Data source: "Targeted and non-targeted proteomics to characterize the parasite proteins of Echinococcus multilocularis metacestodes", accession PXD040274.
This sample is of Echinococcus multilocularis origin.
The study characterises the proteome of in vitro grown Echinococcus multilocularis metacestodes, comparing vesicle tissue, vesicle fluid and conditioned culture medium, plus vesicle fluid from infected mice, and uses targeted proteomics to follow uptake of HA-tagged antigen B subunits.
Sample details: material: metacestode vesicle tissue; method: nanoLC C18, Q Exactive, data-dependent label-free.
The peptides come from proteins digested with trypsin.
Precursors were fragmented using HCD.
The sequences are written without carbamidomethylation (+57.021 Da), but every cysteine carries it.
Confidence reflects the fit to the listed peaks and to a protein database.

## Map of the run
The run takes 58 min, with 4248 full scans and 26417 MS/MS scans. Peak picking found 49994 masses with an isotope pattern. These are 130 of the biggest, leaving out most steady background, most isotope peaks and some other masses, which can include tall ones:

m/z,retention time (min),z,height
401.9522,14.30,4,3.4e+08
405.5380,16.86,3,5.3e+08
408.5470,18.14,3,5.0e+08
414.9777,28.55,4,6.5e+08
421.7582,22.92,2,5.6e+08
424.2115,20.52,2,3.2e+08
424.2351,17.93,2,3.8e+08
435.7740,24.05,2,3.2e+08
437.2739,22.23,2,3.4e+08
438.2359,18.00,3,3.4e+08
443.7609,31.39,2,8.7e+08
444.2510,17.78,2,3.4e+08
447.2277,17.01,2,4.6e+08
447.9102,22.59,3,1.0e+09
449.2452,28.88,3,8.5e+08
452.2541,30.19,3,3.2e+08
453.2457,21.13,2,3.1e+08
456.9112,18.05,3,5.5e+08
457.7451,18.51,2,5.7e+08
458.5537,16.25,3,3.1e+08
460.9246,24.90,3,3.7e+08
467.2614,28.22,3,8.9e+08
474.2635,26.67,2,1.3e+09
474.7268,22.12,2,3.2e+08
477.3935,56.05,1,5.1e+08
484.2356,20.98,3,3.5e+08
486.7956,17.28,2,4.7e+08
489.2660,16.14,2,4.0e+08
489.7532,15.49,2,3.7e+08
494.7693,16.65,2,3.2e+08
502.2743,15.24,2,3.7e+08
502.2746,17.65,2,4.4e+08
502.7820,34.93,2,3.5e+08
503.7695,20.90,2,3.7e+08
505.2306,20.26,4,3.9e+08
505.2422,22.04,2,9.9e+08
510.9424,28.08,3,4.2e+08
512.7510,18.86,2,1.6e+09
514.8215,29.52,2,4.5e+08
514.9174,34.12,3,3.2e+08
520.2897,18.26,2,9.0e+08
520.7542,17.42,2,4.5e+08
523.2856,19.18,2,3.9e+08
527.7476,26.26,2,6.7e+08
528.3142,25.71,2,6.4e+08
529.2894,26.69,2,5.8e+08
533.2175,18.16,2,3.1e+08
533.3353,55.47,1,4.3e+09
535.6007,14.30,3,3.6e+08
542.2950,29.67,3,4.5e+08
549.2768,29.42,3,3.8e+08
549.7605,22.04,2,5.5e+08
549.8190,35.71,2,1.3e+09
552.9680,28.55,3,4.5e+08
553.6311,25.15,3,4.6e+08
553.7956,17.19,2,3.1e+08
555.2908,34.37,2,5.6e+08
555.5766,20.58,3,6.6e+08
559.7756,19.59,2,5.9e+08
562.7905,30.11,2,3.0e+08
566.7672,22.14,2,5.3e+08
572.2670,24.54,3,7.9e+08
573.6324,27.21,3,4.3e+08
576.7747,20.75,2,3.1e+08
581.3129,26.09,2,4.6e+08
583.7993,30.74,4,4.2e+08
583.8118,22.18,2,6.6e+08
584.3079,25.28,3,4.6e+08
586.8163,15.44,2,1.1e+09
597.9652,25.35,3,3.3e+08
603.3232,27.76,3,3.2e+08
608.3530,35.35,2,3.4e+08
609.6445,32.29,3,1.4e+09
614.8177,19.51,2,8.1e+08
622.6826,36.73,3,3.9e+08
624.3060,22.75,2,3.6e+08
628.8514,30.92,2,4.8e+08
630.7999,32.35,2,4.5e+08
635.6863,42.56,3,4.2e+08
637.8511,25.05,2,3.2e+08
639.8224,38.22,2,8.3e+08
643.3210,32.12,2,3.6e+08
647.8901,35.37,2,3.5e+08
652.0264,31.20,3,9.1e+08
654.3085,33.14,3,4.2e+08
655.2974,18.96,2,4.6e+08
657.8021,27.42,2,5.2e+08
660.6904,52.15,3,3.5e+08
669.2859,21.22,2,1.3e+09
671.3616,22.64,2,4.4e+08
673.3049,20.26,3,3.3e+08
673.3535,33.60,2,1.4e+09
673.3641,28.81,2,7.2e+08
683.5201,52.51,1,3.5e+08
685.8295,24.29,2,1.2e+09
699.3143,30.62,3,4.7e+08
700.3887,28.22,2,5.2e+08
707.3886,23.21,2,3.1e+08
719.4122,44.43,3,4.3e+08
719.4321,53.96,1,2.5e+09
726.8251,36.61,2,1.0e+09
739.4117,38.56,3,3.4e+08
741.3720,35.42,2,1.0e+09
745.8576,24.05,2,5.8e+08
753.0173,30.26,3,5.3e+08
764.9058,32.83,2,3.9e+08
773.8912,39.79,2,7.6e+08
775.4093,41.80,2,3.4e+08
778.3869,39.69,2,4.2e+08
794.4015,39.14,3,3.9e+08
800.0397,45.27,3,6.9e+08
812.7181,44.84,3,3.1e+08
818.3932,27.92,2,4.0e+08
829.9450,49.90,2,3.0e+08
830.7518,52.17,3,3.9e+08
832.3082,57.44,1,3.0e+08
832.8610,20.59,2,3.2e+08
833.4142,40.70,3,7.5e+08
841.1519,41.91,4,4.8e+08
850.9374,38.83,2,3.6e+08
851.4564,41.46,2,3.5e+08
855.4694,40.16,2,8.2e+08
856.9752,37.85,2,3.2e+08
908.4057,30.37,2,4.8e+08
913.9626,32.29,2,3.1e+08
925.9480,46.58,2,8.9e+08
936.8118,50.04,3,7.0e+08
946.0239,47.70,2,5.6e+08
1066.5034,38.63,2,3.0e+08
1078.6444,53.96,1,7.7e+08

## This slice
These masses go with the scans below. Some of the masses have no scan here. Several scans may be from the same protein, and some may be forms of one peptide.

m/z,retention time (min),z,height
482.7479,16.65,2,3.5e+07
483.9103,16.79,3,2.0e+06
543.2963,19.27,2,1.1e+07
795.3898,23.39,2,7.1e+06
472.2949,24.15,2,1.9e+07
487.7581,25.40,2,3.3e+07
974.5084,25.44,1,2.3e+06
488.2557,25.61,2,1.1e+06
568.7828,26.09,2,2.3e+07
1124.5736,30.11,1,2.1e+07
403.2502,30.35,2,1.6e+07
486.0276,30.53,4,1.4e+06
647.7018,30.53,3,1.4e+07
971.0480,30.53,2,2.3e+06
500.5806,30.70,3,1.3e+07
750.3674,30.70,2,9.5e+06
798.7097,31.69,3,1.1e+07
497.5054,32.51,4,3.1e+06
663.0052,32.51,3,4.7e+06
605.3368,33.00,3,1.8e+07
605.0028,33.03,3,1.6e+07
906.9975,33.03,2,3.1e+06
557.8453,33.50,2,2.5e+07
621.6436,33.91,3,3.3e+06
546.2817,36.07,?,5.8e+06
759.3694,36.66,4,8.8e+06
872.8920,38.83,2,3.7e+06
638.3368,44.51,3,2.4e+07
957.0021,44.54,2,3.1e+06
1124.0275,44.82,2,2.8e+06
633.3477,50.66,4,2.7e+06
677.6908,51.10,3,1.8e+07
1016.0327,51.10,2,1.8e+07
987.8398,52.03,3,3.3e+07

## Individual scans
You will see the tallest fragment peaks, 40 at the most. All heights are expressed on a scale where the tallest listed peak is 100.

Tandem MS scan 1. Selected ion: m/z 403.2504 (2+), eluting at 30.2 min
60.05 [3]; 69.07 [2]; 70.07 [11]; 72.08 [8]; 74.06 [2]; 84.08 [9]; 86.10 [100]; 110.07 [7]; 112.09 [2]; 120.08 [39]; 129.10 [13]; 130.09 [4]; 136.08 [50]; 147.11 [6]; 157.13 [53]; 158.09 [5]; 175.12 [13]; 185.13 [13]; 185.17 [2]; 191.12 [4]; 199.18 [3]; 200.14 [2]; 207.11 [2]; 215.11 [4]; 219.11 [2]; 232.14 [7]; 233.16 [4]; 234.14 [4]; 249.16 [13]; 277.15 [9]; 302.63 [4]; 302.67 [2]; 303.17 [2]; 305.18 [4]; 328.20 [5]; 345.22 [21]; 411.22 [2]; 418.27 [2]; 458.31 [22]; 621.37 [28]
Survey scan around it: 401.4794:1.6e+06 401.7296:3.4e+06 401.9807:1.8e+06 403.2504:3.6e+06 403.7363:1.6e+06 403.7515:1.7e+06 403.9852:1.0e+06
Peak annotations: immonium L/I (86.10), immonium R-NH3 (112.09), immonium Y (136.08), a2 (157.13), y1-NH3 (158.09), y1 (175.12), b2 (185.13), y2-NH3 (215.11), y2 (232.14), internal LY-CO (249.16), internal LY (277.15), y5-NH3++ (302.67), y3-NH3 (328.20), y3 (345.22), y4 (458.31), y5 (621.37)
Matches:
#1 ALYLLGR	very strong, 99%
Source protein: Coatomer subunit gamma (EmuJ_000129600, A0A087VZ69)

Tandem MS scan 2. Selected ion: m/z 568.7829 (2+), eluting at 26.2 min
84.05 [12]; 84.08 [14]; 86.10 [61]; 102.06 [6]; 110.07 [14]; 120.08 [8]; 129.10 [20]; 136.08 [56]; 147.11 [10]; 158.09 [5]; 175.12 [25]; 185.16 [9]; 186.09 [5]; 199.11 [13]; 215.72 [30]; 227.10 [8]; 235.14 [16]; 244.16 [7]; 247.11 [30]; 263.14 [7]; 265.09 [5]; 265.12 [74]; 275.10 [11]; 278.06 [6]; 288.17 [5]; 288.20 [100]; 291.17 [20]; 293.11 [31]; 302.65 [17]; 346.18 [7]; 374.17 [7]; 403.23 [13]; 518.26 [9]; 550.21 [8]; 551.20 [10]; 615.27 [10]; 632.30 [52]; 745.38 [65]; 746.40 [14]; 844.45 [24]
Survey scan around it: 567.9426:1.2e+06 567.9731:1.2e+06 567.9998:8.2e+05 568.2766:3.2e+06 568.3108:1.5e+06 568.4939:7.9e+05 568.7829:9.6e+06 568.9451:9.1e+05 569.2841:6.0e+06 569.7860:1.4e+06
Peak annotations: immonium E-H2O (84.05), immonium L/I (86.10), a1 (102.06), immonium Y (136.08), y1-NH3 (158.09), y1 (175.12), internal YV-CO (235.14), internal YV (263.14), a2 (265.12), b2-H2O (275.10), y2 (288.20), b2 (293.11), b3-H2O (374.17), y3 (403.23), y4 (518.26), y5-NH3 (615.27), y5 (632.30), y6 (745.38), y7 (844.45)
Matches:
#1 EYVLNDDIR	very strong, 99%
Source protein: Coatomer subunit gamma (EmuJ_000129600, A0A087VZ69)

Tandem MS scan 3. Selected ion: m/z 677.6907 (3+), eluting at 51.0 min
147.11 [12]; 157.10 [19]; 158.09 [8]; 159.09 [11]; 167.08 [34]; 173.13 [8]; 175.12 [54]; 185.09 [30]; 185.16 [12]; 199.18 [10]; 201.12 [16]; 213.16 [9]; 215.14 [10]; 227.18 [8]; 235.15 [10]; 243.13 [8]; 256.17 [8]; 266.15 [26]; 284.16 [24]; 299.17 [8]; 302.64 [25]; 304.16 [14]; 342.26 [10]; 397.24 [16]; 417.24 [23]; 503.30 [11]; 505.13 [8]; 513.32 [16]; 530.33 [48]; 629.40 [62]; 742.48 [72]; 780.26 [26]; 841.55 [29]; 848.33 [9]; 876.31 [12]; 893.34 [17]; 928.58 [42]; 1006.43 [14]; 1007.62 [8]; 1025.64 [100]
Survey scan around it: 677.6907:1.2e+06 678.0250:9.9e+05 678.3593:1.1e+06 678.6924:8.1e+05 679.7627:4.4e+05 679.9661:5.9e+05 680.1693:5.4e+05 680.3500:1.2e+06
Peak annotations: internal PS-CO (157.10), y1-NH3 (158.09), internal PS-H2O (167.08), y1 (175.12), internal PS (185.09), internal VL-CO (185.16), internal LL-CO (199.18), internal VL (213.16), internal LE-CO (215.14), internal LL (227.18), internal LE (243.13), internal PSV-H2O (266.15), internal PSV (284.16), y2 (304.16), internal LPSV (397.24), y3 (417.24), internal NCDD (505.13), y9++ (513.32), y4 (530.33), y5 (629.40), y6 (742.48), b7 (780.26), y7 (841.55), b8-NH3 (876.31), b8 (893.34), y8 (928.58), b9 (1006.43), y9-H2O (1007.62), y9 (1025.64)
Matches:
#1 FGANCDDLLPSVLVLLER	very strong, 99%
Source protein: Coatomer subunit gamma (EmuJ_000129600, A0A087VZ69)

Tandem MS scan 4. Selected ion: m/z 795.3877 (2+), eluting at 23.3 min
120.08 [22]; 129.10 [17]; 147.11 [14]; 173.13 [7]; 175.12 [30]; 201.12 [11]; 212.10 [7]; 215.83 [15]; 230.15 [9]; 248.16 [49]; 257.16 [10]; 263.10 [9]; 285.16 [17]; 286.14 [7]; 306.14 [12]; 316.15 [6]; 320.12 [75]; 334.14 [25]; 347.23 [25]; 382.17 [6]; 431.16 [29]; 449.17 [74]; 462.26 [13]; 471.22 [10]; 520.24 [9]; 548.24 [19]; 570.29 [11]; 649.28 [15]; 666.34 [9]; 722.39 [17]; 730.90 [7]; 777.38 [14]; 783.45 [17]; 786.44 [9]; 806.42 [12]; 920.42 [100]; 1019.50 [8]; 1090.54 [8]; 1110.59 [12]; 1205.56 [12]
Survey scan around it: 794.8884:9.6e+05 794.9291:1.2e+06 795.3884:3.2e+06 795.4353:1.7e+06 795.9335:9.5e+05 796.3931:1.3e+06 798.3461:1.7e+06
Peak annotations: a2 (129.10), y1 (175.12), a4 (257.16), b4 (285.16), b7 (570.29), y10 (920.42), y11 (1019.50), y12 (1090.54), y13 (1205.56)
Matches:
#1 VGGAVDAVPGSTGGMGTR as its M+1 isotope	strong, 90%
Source protein: Coatomer subunit gamma (EmuJ_000129600, A0A087VZ69)

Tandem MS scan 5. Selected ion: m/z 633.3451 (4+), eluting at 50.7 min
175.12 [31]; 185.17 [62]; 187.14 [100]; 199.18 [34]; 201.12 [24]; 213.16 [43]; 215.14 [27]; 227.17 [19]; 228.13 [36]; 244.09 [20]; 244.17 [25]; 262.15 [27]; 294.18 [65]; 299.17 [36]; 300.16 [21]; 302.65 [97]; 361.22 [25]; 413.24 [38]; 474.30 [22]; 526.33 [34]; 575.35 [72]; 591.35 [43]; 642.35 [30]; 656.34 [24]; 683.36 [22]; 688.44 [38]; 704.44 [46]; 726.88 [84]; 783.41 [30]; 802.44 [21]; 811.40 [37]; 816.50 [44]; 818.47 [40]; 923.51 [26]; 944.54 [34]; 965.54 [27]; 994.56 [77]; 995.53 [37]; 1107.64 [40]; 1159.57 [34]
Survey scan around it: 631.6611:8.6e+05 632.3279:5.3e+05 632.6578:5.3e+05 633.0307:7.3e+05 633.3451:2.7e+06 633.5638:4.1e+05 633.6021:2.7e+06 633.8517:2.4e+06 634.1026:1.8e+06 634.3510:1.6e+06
Peak annotations: y2 (294.18), b5 (591.35), y12++ (683.36), b6 (704.44), y13++ (726.88), y14++ (783.41), y7 (811.40), b7 (818.47), b17++ (944.54), b8 (965.54)
Matches:
#1 KYSVLLNFLSGLLRDPAGYEFK	strong, 90%
Source protein: Coatomer subunit gamma (EmuJ_000129600, A0A087VZ69)

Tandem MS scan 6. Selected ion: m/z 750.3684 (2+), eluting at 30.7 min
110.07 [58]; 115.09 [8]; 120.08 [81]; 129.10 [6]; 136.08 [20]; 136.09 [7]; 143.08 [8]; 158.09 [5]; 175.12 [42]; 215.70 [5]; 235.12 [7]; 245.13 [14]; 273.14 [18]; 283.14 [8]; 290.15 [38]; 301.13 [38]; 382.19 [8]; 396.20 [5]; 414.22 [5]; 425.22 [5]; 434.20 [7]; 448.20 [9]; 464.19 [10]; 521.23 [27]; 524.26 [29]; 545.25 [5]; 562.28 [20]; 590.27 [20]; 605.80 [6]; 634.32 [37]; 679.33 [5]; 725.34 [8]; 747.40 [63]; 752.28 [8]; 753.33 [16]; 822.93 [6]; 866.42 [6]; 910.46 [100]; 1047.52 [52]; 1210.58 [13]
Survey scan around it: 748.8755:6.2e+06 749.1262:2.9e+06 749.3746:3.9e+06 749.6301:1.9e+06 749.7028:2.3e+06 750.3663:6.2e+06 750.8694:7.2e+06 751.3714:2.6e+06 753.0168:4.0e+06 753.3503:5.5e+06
Peak annotations: immonium H (110.07), a2 (115.09), immonium F (120.08), immonium Y (136.08), b2 (143.08), y1-NH3 (158.09), y1 (175.12), internal YH-CO (273.14), b3 (290.15), internal YH (301.13), internal HYI (414.22), y4 (434.20), internal FYH (448.20), internal YHY (464.19), y5 (521.23), y9++ (524.26), a5 (562.28), b5 (590.27), b11++ (605.80), y6 (634.32), y11++ (679.33), a6 (725.34), y7 (747.40), b6 (753.33), b7 (866.42), y8 (910.46), y9 (1047.52), b11 (1210.58)
Matches:
#1 AAFYHYILSSGDR	very strong, 99%
Source protein: Coatomer subunit gamma (EmuJ_000129600, A0A087VZ69)

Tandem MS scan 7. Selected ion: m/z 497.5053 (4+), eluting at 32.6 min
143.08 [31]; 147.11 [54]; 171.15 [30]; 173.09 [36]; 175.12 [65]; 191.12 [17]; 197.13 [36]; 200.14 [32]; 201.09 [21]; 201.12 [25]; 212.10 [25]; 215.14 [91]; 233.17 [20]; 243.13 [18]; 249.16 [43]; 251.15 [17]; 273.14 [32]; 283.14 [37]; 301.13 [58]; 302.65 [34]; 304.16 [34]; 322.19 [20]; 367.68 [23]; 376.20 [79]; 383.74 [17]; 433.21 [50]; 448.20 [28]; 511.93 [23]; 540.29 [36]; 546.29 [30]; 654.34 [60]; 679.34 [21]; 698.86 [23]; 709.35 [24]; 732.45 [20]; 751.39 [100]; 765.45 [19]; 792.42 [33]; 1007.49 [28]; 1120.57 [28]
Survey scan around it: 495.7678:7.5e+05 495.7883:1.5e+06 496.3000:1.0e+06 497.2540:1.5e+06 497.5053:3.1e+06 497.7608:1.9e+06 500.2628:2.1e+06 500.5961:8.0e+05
Peak annotations: b2 (143.08), y1 (147.11), y13+++ (511.93), y12++ (698.86), y9 (1007.49), y10 (1120.57)
Matches:
#1 AAFYHYILSSGDRNLMK as its M+1 isotope	moderate, 70%
#2 another sequence or form	very weak, 30%
Source protein: Coatomer subunit gamma (EmuJ_000129600, A0A087VZ69), if the peptide is right

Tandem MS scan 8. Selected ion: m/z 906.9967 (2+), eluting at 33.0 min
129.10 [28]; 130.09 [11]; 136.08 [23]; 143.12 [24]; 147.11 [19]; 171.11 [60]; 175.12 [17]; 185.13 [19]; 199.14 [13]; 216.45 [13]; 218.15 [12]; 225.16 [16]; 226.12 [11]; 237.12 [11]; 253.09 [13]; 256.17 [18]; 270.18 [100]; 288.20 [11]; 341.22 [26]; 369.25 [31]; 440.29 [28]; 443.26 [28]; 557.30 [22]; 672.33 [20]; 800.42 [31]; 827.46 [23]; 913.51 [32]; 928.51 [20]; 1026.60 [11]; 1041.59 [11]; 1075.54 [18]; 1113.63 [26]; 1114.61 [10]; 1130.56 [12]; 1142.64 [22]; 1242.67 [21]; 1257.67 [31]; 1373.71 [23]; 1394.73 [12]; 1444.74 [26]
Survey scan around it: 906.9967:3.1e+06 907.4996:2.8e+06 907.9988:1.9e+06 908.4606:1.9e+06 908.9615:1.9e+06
Peak annotations: y1-H2O (129.10), y1-NH3 (130.09), a2 (143.12), y1 (147.11), b2 (171.11), internal VV (199.14), y2 (218.15), internal PQ (226.12), b3 (270.18), b4 (369.25), b5 (440.29), y4 (443.26), y5 (557.30), y6 (672.33), y7 (800.42), y8 (913.51), y9 (1026.60), y10 (1113.63), y11 (1242.67), y12 (1373.71), y13 (1444.74)
Matches:
#1 AVVVAMESIIKDNPQAK	very strong, 99%
Source protein: Coatomer subunit gamma (EmuJ_000129600, A0A087VZ69)

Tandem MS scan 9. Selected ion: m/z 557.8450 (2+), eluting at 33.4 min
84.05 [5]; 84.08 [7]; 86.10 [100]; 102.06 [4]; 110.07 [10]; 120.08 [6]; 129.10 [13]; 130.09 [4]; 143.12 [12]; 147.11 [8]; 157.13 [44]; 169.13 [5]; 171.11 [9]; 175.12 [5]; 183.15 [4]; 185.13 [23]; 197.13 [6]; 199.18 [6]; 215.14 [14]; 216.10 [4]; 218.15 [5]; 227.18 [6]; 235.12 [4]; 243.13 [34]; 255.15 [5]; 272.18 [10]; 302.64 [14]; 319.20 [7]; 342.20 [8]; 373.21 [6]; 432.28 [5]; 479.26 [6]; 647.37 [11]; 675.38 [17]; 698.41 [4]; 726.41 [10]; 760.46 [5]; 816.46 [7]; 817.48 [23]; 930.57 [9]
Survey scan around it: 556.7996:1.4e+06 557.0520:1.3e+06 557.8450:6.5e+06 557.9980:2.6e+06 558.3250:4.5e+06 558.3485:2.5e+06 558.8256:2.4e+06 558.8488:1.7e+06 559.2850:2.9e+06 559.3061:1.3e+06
Peak annotations: immonium Q-NH3 (84.05), immonium K-NH3 (84.08), immonium L/I (86.10), y1-H2O (129.10), y1-NH3 (130.09), internal IG-CO (143.12), y1 (147.11), a2 (157.13), internal IG (171.11), b2 (185.13), internal LT-H2O (197.13), internal II-CO (199.18), internal LT (215.14), internal SQ (216.10), y2 (218.15), internal II (227.18), y3 (319.20), y4 (432.28), y6 (647.37), y7 (760.46), y8 (817.48), y9 (930.57)
Matches:
#1 AIIGLSQLTAK	very strong, 99%
Source protein: Coatomer subunit gamma (EmuJ_000129600, A0A087VZ69)

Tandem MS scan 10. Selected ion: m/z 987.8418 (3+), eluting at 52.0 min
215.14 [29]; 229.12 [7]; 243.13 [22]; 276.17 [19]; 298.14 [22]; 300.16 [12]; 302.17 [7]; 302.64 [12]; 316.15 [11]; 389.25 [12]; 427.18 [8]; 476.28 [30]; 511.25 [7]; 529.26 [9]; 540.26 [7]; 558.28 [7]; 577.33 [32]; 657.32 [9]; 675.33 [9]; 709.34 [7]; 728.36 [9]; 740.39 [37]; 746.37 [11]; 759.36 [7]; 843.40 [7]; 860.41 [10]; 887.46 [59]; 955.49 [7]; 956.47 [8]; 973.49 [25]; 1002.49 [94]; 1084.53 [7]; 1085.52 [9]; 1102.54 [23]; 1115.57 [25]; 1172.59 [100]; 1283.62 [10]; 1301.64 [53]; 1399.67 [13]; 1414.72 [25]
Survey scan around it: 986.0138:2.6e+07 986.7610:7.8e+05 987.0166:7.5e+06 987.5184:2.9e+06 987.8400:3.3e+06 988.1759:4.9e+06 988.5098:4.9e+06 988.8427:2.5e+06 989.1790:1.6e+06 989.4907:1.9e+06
Peak annotations: no assignments
Matches: unassigned

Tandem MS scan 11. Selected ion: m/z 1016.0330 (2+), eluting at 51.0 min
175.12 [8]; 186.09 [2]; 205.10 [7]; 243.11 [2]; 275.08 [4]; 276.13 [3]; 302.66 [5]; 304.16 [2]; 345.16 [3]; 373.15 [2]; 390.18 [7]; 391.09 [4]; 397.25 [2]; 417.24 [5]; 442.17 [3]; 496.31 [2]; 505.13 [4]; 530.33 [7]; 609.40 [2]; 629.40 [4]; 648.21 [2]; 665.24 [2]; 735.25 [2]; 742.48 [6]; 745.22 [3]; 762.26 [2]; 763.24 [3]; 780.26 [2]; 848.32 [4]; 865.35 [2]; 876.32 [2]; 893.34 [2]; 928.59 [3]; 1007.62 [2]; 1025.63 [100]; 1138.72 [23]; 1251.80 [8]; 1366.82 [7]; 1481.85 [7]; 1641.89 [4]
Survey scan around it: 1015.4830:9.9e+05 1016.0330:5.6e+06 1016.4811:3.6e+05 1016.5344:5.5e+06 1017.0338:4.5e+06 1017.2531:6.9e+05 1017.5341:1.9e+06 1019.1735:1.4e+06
Same neutral mass as scan 3, at another charge and at about the same time. Shared peaks include that scan's y1, y2, y3, y4, y5, y6, y8 and y9.
Peak annotations: y1 (175.12), internal AN (186.09), b2 (205.10), internal GAN (243.11), internal NC (275.08), b3 (276.13), y2 (304.16), b4-NH3 (373.15), b4 (390.18), internal CDD (391.09), internal LPSV (397.25), y3 (417.24), internal PSVLV (496.31), y4 (530.33), internal PSVLVL (609.40), y5 (629.40), b6-NH3 (648.21), b6 (665.24), y6 (742.48), b7-H2O (762.26), b7-NH3 (763.24), b7 (780.26), a8 (865.35), b8-NH3 (876.32), b8 (893.34), y8 (928.59), y9-H2O (1007.62), y9 (1025.63), y10 (1138.72), y11 (1251.80), y12 (1366.82), y13 (1481.85), y14 (1641.89)
Matches:
#1 FGANCDDLLPSVLVLLER	very strong, 99%
Source protein: Coatomer subunit gamma (EmuJ_000129600, A0A087VZ69)

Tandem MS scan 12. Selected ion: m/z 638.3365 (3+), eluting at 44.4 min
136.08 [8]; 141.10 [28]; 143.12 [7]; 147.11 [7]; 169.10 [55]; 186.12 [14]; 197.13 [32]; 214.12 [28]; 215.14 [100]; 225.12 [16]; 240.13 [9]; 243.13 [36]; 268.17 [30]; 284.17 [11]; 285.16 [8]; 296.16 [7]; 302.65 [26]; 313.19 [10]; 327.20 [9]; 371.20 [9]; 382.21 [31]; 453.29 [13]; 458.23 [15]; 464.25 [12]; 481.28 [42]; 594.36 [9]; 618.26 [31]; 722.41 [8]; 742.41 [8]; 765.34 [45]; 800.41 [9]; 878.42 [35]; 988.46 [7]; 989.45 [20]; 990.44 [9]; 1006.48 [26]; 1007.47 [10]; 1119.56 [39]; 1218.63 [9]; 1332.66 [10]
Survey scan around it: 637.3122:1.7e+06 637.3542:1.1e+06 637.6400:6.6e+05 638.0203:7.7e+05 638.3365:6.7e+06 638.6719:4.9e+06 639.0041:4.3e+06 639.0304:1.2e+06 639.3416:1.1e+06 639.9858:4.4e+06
Peak annotations: internal AP-CO (141.10), y1 (147.11), internal AP (169.10), internal VN-CO (186.12), internal VN (214.12), a2 (215.14), b2-H2O (225.12), internal APA (240.13), b2 (243.13), internal PAV (268.17), y2 (284.17), internal AVN (285.16), b3-H2O (296.16), internal VNV (313.19), internal NVL (327.20), y3 (371.20), internal PAVN (382.21), y4 (458.23), b5-H2O (464.25), internal PAVNV (481.28), internal PAVNVL (594.36), y5 (618.26), y6 (765.34), y14++ (800.41), y7 (878.42), y8-H2O (988.46), y8-NH3 (989.45), y8 (1006.48), y9 (1119.56), y10 (1218.63), y11 (1332.66)
Matches:
#1 ELAPAVNVLQLFCSSHK	very strong, 99%
Source protein: Coatomer subunit gamma (EmuJ_000129600, A0A087VZ69)

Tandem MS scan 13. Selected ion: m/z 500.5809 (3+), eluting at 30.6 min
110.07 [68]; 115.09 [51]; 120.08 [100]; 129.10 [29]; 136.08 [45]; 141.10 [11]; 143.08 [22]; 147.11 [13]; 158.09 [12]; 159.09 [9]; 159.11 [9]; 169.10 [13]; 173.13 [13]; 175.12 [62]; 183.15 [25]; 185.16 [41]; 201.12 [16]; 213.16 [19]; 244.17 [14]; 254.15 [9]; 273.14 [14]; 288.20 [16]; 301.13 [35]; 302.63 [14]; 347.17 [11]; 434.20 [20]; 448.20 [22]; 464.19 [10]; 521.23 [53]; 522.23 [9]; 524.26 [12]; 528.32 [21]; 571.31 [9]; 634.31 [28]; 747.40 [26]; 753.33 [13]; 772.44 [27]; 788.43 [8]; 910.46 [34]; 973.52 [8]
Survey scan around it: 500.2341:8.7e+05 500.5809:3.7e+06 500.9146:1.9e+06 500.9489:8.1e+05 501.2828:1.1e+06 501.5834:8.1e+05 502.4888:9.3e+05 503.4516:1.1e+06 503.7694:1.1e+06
Same neutral mass as scan 6, in a different charge state and at about the same time. The peaks in common include that scan's b6, y1, y4, y5, y6, y7, y8 and y9++.
Peak annotations: immonium H (110.07), a2 (115.09), immonium F (120.08), immonium Y (136.08), b2 (143.08), y1-NH3 (158.09), internal LS-CO (173.13), y1 (175.12), internal LS (201.12), internal YH-CO (273.14), internal YH (301.13), y3 (347.17), y4 (434.20), internal FYH (448.20), internal YHY (464.19), y5 (521.23), y9++ (524.26), y6 (634.31), y7 (747.40), b6 (753.33), y8 (910.46)
Matches:
#1 AAFYHYILSSGDR	very strong, 99%
Source protein: Coatomer subunit gamma (EmuJ_000129600, A0A087VZ69)

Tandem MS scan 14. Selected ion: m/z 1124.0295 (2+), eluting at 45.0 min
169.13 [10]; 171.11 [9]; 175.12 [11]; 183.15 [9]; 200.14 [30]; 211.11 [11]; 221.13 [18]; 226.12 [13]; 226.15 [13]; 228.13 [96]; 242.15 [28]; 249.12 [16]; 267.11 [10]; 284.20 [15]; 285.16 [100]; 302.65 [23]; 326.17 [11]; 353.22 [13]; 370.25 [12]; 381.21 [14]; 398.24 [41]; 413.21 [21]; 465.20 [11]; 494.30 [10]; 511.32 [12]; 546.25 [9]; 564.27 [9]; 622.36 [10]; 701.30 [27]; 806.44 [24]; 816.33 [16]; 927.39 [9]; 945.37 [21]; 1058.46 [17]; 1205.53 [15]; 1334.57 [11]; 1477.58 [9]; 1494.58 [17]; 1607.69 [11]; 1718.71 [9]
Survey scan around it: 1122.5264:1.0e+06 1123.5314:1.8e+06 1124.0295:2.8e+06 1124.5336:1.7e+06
Peak annotations: internal LG (171.11), a2 (200.14), b2-NH3 (211.11), b2 (228.13), internal LQ (242.15), internal HE (267.11), internal LGL (284.20), b3 (285.16), a4 (370.25), b4-NH3 (381.21), b4 (398.24), y3 (413.21), b5-NH3 (494.30), b5 (511.32), b6-NH3 (622.36), y5 (701.30), y6 (816.33), y7 (945.37), y8 (1058.46), y9 (1205.53), y10 (1334.57), y11-NH3 (1477.58), y11 (1494.58), y12 (1607.69), y13-NH3 (1718.71)
Matches:
#1 NLGLLQLCEFIEDCQHEK as its M+1 isotope	strong, 95%
Source protein: Coatomer subunit gamma (EmuJ_000129600, A0A087VZ69)

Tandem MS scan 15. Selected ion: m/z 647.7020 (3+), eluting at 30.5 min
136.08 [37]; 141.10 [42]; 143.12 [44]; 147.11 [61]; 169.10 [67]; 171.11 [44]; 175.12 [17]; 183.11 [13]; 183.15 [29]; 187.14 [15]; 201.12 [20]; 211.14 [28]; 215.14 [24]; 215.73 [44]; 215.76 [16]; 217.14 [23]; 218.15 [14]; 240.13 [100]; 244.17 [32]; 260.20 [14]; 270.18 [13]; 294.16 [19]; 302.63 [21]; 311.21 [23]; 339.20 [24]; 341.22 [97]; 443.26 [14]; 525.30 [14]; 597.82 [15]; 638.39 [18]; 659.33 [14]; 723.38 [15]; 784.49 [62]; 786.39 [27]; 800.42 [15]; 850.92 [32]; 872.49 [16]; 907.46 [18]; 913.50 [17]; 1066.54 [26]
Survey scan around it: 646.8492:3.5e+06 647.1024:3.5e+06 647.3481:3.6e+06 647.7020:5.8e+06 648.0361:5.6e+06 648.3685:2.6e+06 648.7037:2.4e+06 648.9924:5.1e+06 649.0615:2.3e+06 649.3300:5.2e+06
Peak annotations: a2 (141.10), y1 (147.11), b2 (169.10), y3++ (187.14), b3 (240.13), y2 (260.20), a4 (311.21), b4 (339.20), internal PATAAL (525.30), y8 (784.49), b11 (907.46)
Matches:
#1 PAAVAATGGNPLHPATAALLK	strong, 90%

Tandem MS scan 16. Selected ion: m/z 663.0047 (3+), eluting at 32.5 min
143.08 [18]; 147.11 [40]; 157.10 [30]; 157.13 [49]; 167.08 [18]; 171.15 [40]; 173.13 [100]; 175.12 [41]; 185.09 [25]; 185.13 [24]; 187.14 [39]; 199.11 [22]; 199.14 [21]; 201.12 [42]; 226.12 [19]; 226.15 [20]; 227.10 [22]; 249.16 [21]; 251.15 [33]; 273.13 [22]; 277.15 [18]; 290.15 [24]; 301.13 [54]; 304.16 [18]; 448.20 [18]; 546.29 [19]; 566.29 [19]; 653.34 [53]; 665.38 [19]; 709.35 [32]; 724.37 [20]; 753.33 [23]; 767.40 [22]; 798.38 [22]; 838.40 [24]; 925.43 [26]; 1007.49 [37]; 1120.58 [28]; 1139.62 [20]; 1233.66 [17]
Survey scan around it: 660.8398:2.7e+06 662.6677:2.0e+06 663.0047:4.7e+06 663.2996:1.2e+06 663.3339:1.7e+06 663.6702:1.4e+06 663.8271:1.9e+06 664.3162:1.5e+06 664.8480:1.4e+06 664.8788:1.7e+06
Peak annotations: b2 (143.08), y1 (147.11), b3 (290.15), b6 (753.33), y13++ (767.40), b14++ (798.38), y9 (1007.49), y10 (1120.58), y11 (1233.66)
Matches:
#1 AAFYHYILSSGDRNLMK as its M+1 isotope	very strong, 99%
Source protein: Coatomer subunit gamma (EmuJ_000129600, A0A087VZ69)

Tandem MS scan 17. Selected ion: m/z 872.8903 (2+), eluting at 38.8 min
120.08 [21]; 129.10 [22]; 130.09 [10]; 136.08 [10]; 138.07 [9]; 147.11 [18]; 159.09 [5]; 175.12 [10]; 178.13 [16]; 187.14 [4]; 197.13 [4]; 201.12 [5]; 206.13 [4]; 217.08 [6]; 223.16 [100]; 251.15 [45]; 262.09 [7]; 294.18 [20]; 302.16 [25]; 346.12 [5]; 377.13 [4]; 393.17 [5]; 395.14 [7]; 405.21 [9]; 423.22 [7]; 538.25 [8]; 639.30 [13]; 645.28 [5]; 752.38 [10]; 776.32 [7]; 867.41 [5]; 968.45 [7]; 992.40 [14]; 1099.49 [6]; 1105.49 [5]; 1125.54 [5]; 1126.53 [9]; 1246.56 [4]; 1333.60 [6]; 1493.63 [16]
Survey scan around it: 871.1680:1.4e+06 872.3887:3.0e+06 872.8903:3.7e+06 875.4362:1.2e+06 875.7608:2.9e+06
Peak annotations: immonium F (120.08), y1-H2O (129.10), y1-NH3 (130.09), y1 (147.11), internal TD (217.08), a2 (223.16), b2 (251.15), y2 (294.18), internal TDE (346.12), internal CSF-H2O (377.13), b3-H2O (393.17), internal CSF (395.14), y3-H2O (405.21), y3 (423.22), y4 (538.25), y5 (639.30), b5 (645.28), y6 (752.38), b6 (776.32), y7 (867.41), y8 (968.45), b8 (992.40), y9 (1099.49), y10 (1246.56), y11 (1333.60), y12 (1493.63)
Matches:
#1 HICSFMTDITDEFK as its M+1 isotope	very strong, 99%
Source protein: Coatomer subunit gamma (EmuJ_000129600, A0A087VZ69)

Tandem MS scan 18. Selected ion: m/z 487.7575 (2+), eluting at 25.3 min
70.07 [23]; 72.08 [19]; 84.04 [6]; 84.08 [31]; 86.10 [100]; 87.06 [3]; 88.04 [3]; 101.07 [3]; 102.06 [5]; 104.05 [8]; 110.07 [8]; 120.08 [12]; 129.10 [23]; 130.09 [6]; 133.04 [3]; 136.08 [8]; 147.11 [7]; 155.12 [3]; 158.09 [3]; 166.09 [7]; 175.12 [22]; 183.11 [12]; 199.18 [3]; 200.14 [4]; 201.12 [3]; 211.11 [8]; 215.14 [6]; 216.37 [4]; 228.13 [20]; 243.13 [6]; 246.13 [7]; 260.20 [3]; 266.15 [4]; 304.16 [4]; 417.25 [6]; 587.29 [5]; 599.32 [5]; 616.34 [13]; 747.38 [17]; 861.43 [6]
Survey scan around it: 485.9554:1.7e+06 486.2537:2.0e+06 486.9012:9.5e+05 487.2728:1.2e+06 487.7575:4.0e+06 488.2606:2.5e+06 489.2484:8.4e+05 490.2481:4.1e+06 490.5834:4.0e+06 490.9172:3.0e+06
Peak annotations: immonium E-H2O (84.04), immonium L/I (86.10), immonium N (87.06), immonium Q (101.07), immonium E (102.06), immonium M (104.05), y1-NH3 (158.09), y1 (175.12), a2 (200.14), b2-NH3 (211.11), internal LE-CO (215.14), b2 (228.13), internal LE (243.13), y2 (304.16), y3 (417.25), y5-NH3 (599.32), y5 (616.34), y6 (747.38), y7 (861.43)
Matches:
#1 LNMQALER	very strong, 99%
Source protein: Coatomer subunit gamma (EmuJ_000129600, A0A087VZ69)

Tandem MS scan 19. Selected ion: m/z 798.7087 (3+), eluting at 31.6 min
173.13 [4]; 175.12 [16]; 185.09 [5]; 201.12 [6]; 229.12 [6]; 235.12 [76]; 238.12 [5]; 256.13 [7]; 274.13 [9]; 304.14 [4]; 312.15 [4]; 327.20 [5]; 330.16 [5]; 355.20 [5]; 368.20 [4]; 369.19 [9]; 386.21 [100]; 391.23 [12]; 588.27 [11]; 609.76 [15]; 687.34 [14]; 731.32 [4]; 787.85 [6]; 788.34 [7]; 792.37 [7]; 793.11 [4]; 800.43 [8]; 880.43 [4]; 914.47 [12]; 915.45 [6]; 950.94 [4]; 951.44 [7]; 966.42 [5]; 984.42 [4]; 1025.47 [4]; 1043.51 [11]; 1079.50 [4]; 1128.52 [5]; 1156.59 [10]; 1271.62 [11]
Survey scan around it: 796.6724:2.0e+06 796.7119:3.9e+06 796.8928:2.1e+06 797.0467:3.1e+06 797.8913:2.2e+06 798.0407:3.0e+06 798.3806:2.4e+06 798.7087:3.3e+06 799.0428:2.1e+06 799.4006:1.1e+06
Peak annotations: y1 (175.12), internal PS (185.09), internal DL-CO (201.12), internal DL (229.12), b2 (235.12), internal PSA-H2O (238.12), internal PSA (256.13), b3-H2O (304.14), internal NLV (327.20), internal PSAV (355.20), y3-H2O (368.20), y3-NH3 (369.19), y3 (386.21), y5 (588.27), b11-H2O++ (609.76), y6 (687.34), b13-NH3++ (731.32), b14-H2O++ (787.85), b14-H2O++ isotope (788.34), y7 (800.43), y8 (914.47), y16++ (950.94), y16++ isotope (951.44), b9-H2O (966.42), y9 (1043.51), y19++ (1079.50), y10 (1156.59), y11 (1271.62)
Matches:
#1 HPSAVAFCNHDLENLVSDPNR as its M+2 isotope	very strong, 98%
Source protein: Coatomer subunit gamma (EmuJ_000129600, A0A087VZ69)

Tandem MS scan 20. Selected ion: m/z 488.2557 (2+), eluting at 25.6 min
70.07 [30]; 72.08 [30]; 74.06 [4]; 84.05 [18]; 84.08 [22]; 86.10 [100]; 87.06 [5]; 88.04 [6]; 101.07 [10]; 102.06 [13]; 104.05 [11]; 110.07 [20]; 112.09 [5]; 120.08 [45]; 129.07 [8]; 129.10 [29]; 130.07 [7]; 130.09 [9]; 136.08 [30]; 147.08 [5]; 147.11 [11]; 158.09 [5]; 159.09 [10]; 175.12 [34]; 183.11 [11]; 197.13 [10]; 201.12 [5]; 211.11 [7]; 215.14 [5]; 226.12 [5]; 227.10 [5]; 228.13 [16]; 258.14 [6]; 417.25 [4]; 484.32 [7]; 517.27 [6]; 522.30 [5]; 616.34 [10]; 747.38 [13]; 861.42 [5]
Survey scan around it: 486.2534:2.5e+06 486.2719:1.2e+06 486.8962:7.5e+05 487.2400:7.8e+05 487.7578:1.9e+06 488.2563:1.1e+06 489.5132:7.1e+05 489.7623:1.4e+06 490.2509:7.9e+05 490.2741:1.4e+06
Peak annotations: immonium E-H2O (84.05), immonium L/I (86.10), immonium N (87.06), immonium Q (101.07), immonium E (102.06), immonium M (104.05), immonium R-NH3 (112.09), y1-NH3 (158.09), y1 (175.12), b2-NH3 (211.11), b2 (228.13), y3 (417.25), y5 (616.34), y6 (747.38), y7 (861.42)
Matches:
#1 LNMQALER as its M+1 isotope	strong, 90%
Source protein: Coatomer subunit gamma (EmuJ_000129600, A0A087VZ69)

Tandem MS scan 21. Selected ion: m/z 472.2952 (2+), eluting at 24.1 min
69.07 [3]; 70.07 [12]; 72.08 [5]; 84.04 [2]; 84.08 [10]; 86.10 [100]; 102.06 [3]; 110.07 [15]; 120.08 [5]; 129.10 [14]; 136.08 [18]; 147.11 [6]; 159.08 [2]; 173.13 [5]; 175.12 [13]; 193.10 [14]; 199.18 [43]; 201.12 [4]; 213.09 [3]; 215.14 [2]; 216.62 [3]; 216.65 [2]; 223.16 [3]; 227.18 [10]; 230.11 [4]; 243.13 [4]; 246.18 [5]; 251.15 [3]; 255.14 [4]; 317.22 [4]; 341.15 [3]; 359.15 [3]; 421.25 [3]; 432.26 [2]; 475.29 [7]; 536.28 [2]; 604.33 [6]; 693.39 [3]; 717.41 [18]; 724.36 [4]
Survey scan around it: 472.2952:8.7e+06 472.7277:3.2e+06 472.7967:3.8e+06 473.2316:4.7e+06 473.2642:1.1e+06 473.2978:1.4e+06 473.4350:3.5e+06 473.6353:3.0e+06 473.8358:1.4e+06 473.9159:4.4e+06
Peak annotations: immonium V (72.08), immonium E-H2O (84.04), immonium K-NH3 (84.08), immonium L/I (86.10), immonium E (102.06), y1-H2O (129.10), y1 (147.11), internal SA (159.08), a2 (199.18), internal LE-CO (215.14), b2 (227.18), internal SAA (230.11), internal LE (243.13), y2 (246.18), y3 (317.22), internal ESAA (359.15), y5 (475.29), y6 (604.33), y7 (717.41)
Matches:
#1 IILESAAVK	very strong, 99%
Source protein: Coatomer subunit gamma (EmuJ_000129600, A0A087VZ69)

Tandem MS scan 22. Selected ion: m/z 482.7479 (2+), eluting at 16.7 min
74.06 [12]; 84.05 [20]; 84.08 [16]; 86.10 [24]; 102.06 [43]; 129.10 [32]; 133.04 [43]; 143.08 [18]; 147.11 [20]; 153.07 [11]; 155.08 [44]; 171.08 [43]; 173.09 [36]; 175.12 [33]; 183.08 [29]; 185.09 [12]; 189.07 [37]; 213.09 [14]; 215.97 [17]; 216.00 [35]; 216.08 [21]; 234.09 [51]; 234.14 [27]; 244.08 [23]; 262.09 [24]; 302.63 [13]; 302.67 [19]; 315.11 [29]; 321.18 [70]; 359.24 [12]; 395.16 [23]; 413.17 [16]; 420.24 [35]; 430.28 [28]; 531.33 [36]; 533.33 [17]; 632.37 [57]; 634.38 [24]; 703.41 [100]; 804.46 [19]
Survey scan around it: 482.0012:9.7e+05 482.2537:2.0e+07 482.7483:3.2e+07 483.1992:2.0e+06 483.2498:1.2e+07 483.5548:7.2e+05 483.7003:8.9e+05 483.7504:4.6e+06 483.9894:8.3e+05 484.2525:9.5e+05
Peak annotations: immonium T (74.06), immonium L/I (86.10), a1 (133.04), internal TA-H2O (155.08), internal TA (173.09), y1 (175.12), a2 (234.09), b2-H2O (244.08), b2 (262.09), b3-H2O (315.11), y3 (359.24), y4 (430.28), y5 (531.33), y6 (632.37), y7 (703.41), y8 (804.46)
Matches:
#1 CTATTALAR	very strong, 99%
Source protein: Coatomer subunit gamma (EmuJ_000129600, A0A087VZ69)

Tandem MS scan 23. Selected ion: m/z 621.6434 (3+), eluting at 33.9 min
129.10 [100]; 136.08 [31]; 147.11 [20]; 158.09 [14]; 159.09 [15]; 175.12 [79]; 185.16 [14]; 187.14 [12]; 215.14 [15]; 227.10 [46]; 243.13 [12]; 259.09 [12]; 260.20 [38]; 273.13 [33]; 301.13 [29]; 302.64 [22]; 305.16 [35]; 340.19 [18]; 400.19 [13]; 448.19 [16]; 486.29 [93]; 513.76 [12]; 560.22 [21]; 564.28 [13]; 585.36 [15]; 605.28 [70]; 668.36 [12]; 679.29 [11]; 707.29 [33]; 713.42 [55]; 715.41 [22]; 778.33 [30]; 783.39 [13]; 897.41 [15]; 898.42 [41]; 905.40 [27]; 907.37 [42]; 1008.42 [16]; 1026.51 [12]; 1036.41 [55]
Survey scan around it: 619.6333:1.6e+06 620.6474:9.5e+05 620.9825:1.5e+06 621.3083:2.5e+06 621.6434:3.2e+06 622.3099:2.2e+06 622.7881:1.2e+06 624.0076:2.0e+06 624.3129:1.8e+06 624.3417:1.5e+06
Peak annotations: y1-H2O (129.10), y1 (147.11), y2 (260.20), internal PEI (340.19), b3 (400.19), y4 (486.29), b4 (560.22), y5 (585.36), b5 (707.29), y7 (713.42), b6 (778.33), b7 (907.37), a8 (1008.42), b8 (1036.41)
Matches:
#1 RQDCFAEELGAVPEIK as its M+1 isotope	very strong, 99%
Source protein: Coatomer subunit gamma (EmuJ_000129600, A0A087VZ69)

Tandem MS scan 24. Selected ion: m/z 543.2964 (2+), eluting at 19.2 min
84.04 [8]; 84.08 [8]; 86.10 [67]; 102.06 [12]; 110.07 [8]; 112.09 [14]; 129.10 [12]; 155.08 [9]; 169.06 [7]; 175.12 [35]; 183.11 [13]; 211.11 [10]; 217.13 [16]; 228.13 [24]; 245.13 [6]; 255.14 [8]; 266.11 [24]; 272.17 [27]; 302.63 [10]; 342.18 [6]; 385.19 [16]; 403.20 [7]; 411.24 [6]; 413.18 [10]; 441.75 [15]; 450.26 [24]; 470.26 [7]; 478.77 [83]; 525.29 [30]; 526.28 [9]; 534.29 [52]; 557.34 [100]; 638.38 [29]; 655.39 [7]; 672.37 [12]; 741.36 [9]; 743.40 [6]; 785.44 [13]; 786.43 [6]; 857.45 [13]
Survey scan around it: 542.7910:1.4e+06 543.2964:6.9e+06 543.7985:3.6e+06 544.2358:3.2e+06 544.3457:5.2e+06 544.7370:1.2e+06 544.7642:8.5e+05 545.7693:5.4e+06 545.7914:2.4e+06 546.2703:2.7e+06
Peak annotations: immonium E-H2O (84.04), immonium L/I (86.10), a1 (102.06), immonium R-NH3 (112.09), internal GP (155.08), b2-H2O (169.06), y1 (175.12), internal PF-CO (217.13), internal LN (228.13), internal PF (245.13), y2-NH3 (255.14), b3-H2O (266.11), y2 (272.17), y3-NH3 (411.24), b4-H2O (413.18), y7-NH3++ (441.75), y7++ (450.26), y8-NH3++ (470.26), y8++ (478.77), y4-NH3 (525.29), p-H2O++ (534.29), y5-NH3 (638.38), y5 (655.39), y6-NH3 (785.44)
Matches:
#1 EGPFLNRPR	very strong, 99%
Source protein: Coatomer subunit gamma (EmuJ_000129600, A0A087VZ69)

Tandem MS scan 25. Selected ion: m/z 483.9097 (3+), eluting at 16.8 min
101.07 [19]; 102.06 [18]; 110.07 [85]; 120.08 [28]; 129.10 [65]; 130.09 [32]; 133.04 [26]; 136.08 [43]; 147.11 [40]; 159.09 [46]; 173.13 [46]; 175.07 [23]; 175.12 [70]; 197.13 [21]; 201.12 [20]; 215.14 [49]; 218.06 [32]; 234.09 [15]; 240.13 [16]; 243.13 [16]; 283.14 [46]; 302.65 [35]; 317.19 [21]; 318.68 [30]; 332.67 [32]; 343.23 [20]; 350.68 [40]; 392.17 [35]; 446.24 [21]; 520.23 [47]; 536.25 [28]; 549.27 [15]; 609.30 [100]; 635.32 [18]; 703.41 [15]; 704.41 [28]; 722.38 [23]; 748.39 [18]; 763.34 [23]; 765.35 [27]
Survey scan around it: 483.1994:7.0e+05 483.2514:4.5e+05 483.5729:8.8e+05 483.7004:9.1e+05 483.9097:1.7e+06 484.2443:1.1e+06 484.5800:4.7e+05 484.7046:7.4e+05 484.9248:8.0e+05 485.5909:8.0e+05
Peak annotations: immonium E (102.06), immonium H (110.07), immonium Y (136.08), y1 (175.12), y3 (317.19), y4 (446.24), y9++ (549.27), y5 (609.30), y6 (722.38)
Matches:
#1 HKSEM(ox)VIYEAAR	very strong, 98%
Source protein: Coatomer subunit gamma (EmuJ_000129600, A0A087VZ69)

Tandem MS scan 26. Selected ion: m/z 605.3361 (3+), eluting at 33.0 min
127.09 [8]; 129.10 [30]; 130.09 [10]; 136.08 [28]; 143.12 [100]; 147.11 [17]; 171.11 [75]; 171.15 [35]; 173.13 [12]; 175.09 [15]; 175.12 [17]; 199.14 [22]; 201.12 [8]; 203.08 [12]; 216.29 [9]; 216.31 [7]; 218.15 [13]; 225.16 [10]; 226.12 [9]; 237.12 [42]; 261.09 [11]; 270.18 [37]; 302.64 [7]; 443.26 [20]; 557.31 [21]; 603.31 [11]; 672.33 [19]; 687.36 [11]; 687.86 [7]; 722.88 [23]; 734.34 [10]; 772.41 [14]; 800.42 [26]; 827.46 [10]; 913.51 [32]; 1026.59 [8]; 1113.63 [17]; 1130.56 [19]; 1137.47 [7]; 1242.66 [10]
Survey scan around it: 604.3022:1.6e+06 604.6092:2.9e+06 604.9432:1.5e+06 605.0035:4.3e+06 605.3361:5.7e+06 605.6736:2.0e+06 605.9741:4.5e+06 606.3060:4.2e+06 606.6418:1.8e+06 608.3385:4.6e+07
Peak annotations: y1-H2O (129.10), y1-NH3 (130.09), a2 (143.12), y1 (147.11), b2 (171.11), internal VV-CO (171.15), internal AM-CO (175.09), internal VV (199.14), y2-NH3 (201.12), internal AM (203.08), y2 (218.15), internal PQ (226.12), internal ME (261.09), b3 (270.18), y4 (443.26), y5 (557.31), y6 (672.33), y12++ (687.36), y13++ (722.88), y14++ (772.41), y7 (800.42), y8 (913.51), y9 (1026.59), y10 (1113.63), y11 (1242.66)
Matches:
#1 AVVVAMESIIKDNPQAK as its M+1 isotope	very strong, 99%
Source protein: Coatomer subunit gamma (EmuJ_000129600, A0A087VZ69)

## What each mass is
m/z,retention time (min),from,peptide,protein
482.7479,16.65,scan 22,CTATTALAR,Coatomer subunit gamma (A0A087VZ69)
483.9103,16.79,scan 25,HKSEM(ox)VIYEAAR,Coatomer subunit gamma (A0A087VZ69)
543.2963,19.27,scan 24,EGPFLNRPR,Coatomer subunit gamma (A0A087VZ69)
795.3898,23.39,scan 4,VGGAVDAVPGSTGGMGTR as its M+1 isotope,Coatomer subunit gamma (A0A087VZ69)
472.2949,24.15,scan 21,IILESAAVK,Coatomer subunit gamma (A0A087VZ69)
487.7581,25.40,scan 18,LNMQALER,Coatomer subunit gamma (A0A087VZ69)
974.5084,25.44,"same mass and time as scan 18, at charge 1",LNMQALER,Coatomer subunit gamma (A0A087VZ69)
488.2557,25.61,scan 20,LNMQALER as its M+1 isotope,Coatomer subunit gamma (A0A087VZ69)
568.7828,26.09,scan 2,EYVLNDDIR,Coatomer subunit gamma (A0A087VZ69)
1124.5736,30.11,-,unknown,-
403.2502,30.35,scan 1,ALYLLGR,Coatomer subunit gamma (A0A087VZ69)
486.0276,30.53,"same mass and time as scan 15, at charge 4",PAAVAATGGNPLHPATAALLK,-
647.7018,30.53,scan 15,PAAVAATGGNPLHPATAALLK,-
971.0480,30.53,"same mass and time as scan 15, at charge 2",PAAVAATGGNPLHPATAALLK,-
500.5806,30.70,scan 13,AAFYHYILSSGDR,Coatomer subunit gamma (A0A087VZ69)
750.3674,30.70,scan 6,AAFYHYILSSGDR,Coatomer subunit gamma (A0A087VZ69)
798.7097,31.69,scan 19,HPSAVAFCNHDLENLVSDPNR as its M+2 isotope,Coatomer subunit gamma (A0A087VZ69)
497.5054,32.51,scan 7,AAFYHYILSSGDRNLMK as its M+1 isotope (uncertain),"Coatomer subunit gamma (A0A087VZ69), if the peptide is right"
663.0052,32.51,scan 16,AAFYHYILSSGDRNLMK as its M+1 isotope,Coatomer subunit gamma (A0A087VZ69)
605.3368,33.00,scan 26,AVVVAMESIIKDNPQAK as its M+1 isotope,Coatomer subunit gamma (A0A087VZ69)
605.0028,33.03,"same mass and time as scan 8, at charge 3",AVVVAMESIIKDNPQAK,Coatomer subunit gamma (A0A087VZ69)
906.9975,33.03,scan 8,AVVVAMESIIKDNPQAK,Coatomer subunit gamma (A0A087VZ69)
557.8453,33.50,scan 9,AIIGLSQLTAK,Coatomer subunit gamma (A0A087VZ69)
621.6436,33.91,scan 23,RQDCFAEELGAVPEIK as its M+1 isotope,Coatomer subunit gamma (A0A087VZ69)
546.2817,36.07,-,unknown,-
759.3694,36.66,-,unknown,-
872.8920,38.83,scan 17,HICSFMTDITDEFK as its M+1 isotope,Coatomer subunit gamma (A0A087VZ69)
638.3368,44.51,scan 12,ELAPAVNVLQLFCSSHK,Coatomer subunit gamma (A0A087VZ69)
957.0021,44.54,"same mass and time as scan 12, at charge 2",ELAPAVNVLQLFCSSHK,Coatomer subunit gamma (A0A087VZ69)
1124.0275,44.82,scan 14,NLGLLQLCEFIEDCQHEK as its M+1 isotope,Coatomer subunit gamma (A0A087VZ69)
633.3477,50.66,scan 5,KYSVLLNFLSGLLRDPAGYEFK,Coatomer subunit gamma (A0A087VZ69)
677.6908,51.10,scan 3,FGANCDDLLPSVLVLLER,Coatomer subunit gamma (A0A087VZ69)
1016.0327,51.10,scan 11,FGANCDDLLPSVLVLLER,Coatomer subunit gamma (A0A087VZ69)
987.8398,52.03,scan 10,unknown,-

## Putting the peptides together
- Scans 1, 2, 3, 4, 5, 6, 8, 9, 11, 12, 13, 14, 16, 17, 18, 19, 20, 21, 22, 23, 24, 25 and 26: 19 peptides of Coatomer subunit gamma (EmuJ_000129600, A0A087VZ69). These scans cover residues 261-300, 318-338, 363-376, 393-414, 416-450, 455-470, 480-515, 528-561 and 630-663 of its 918 residues. Scan 7 may belong here too.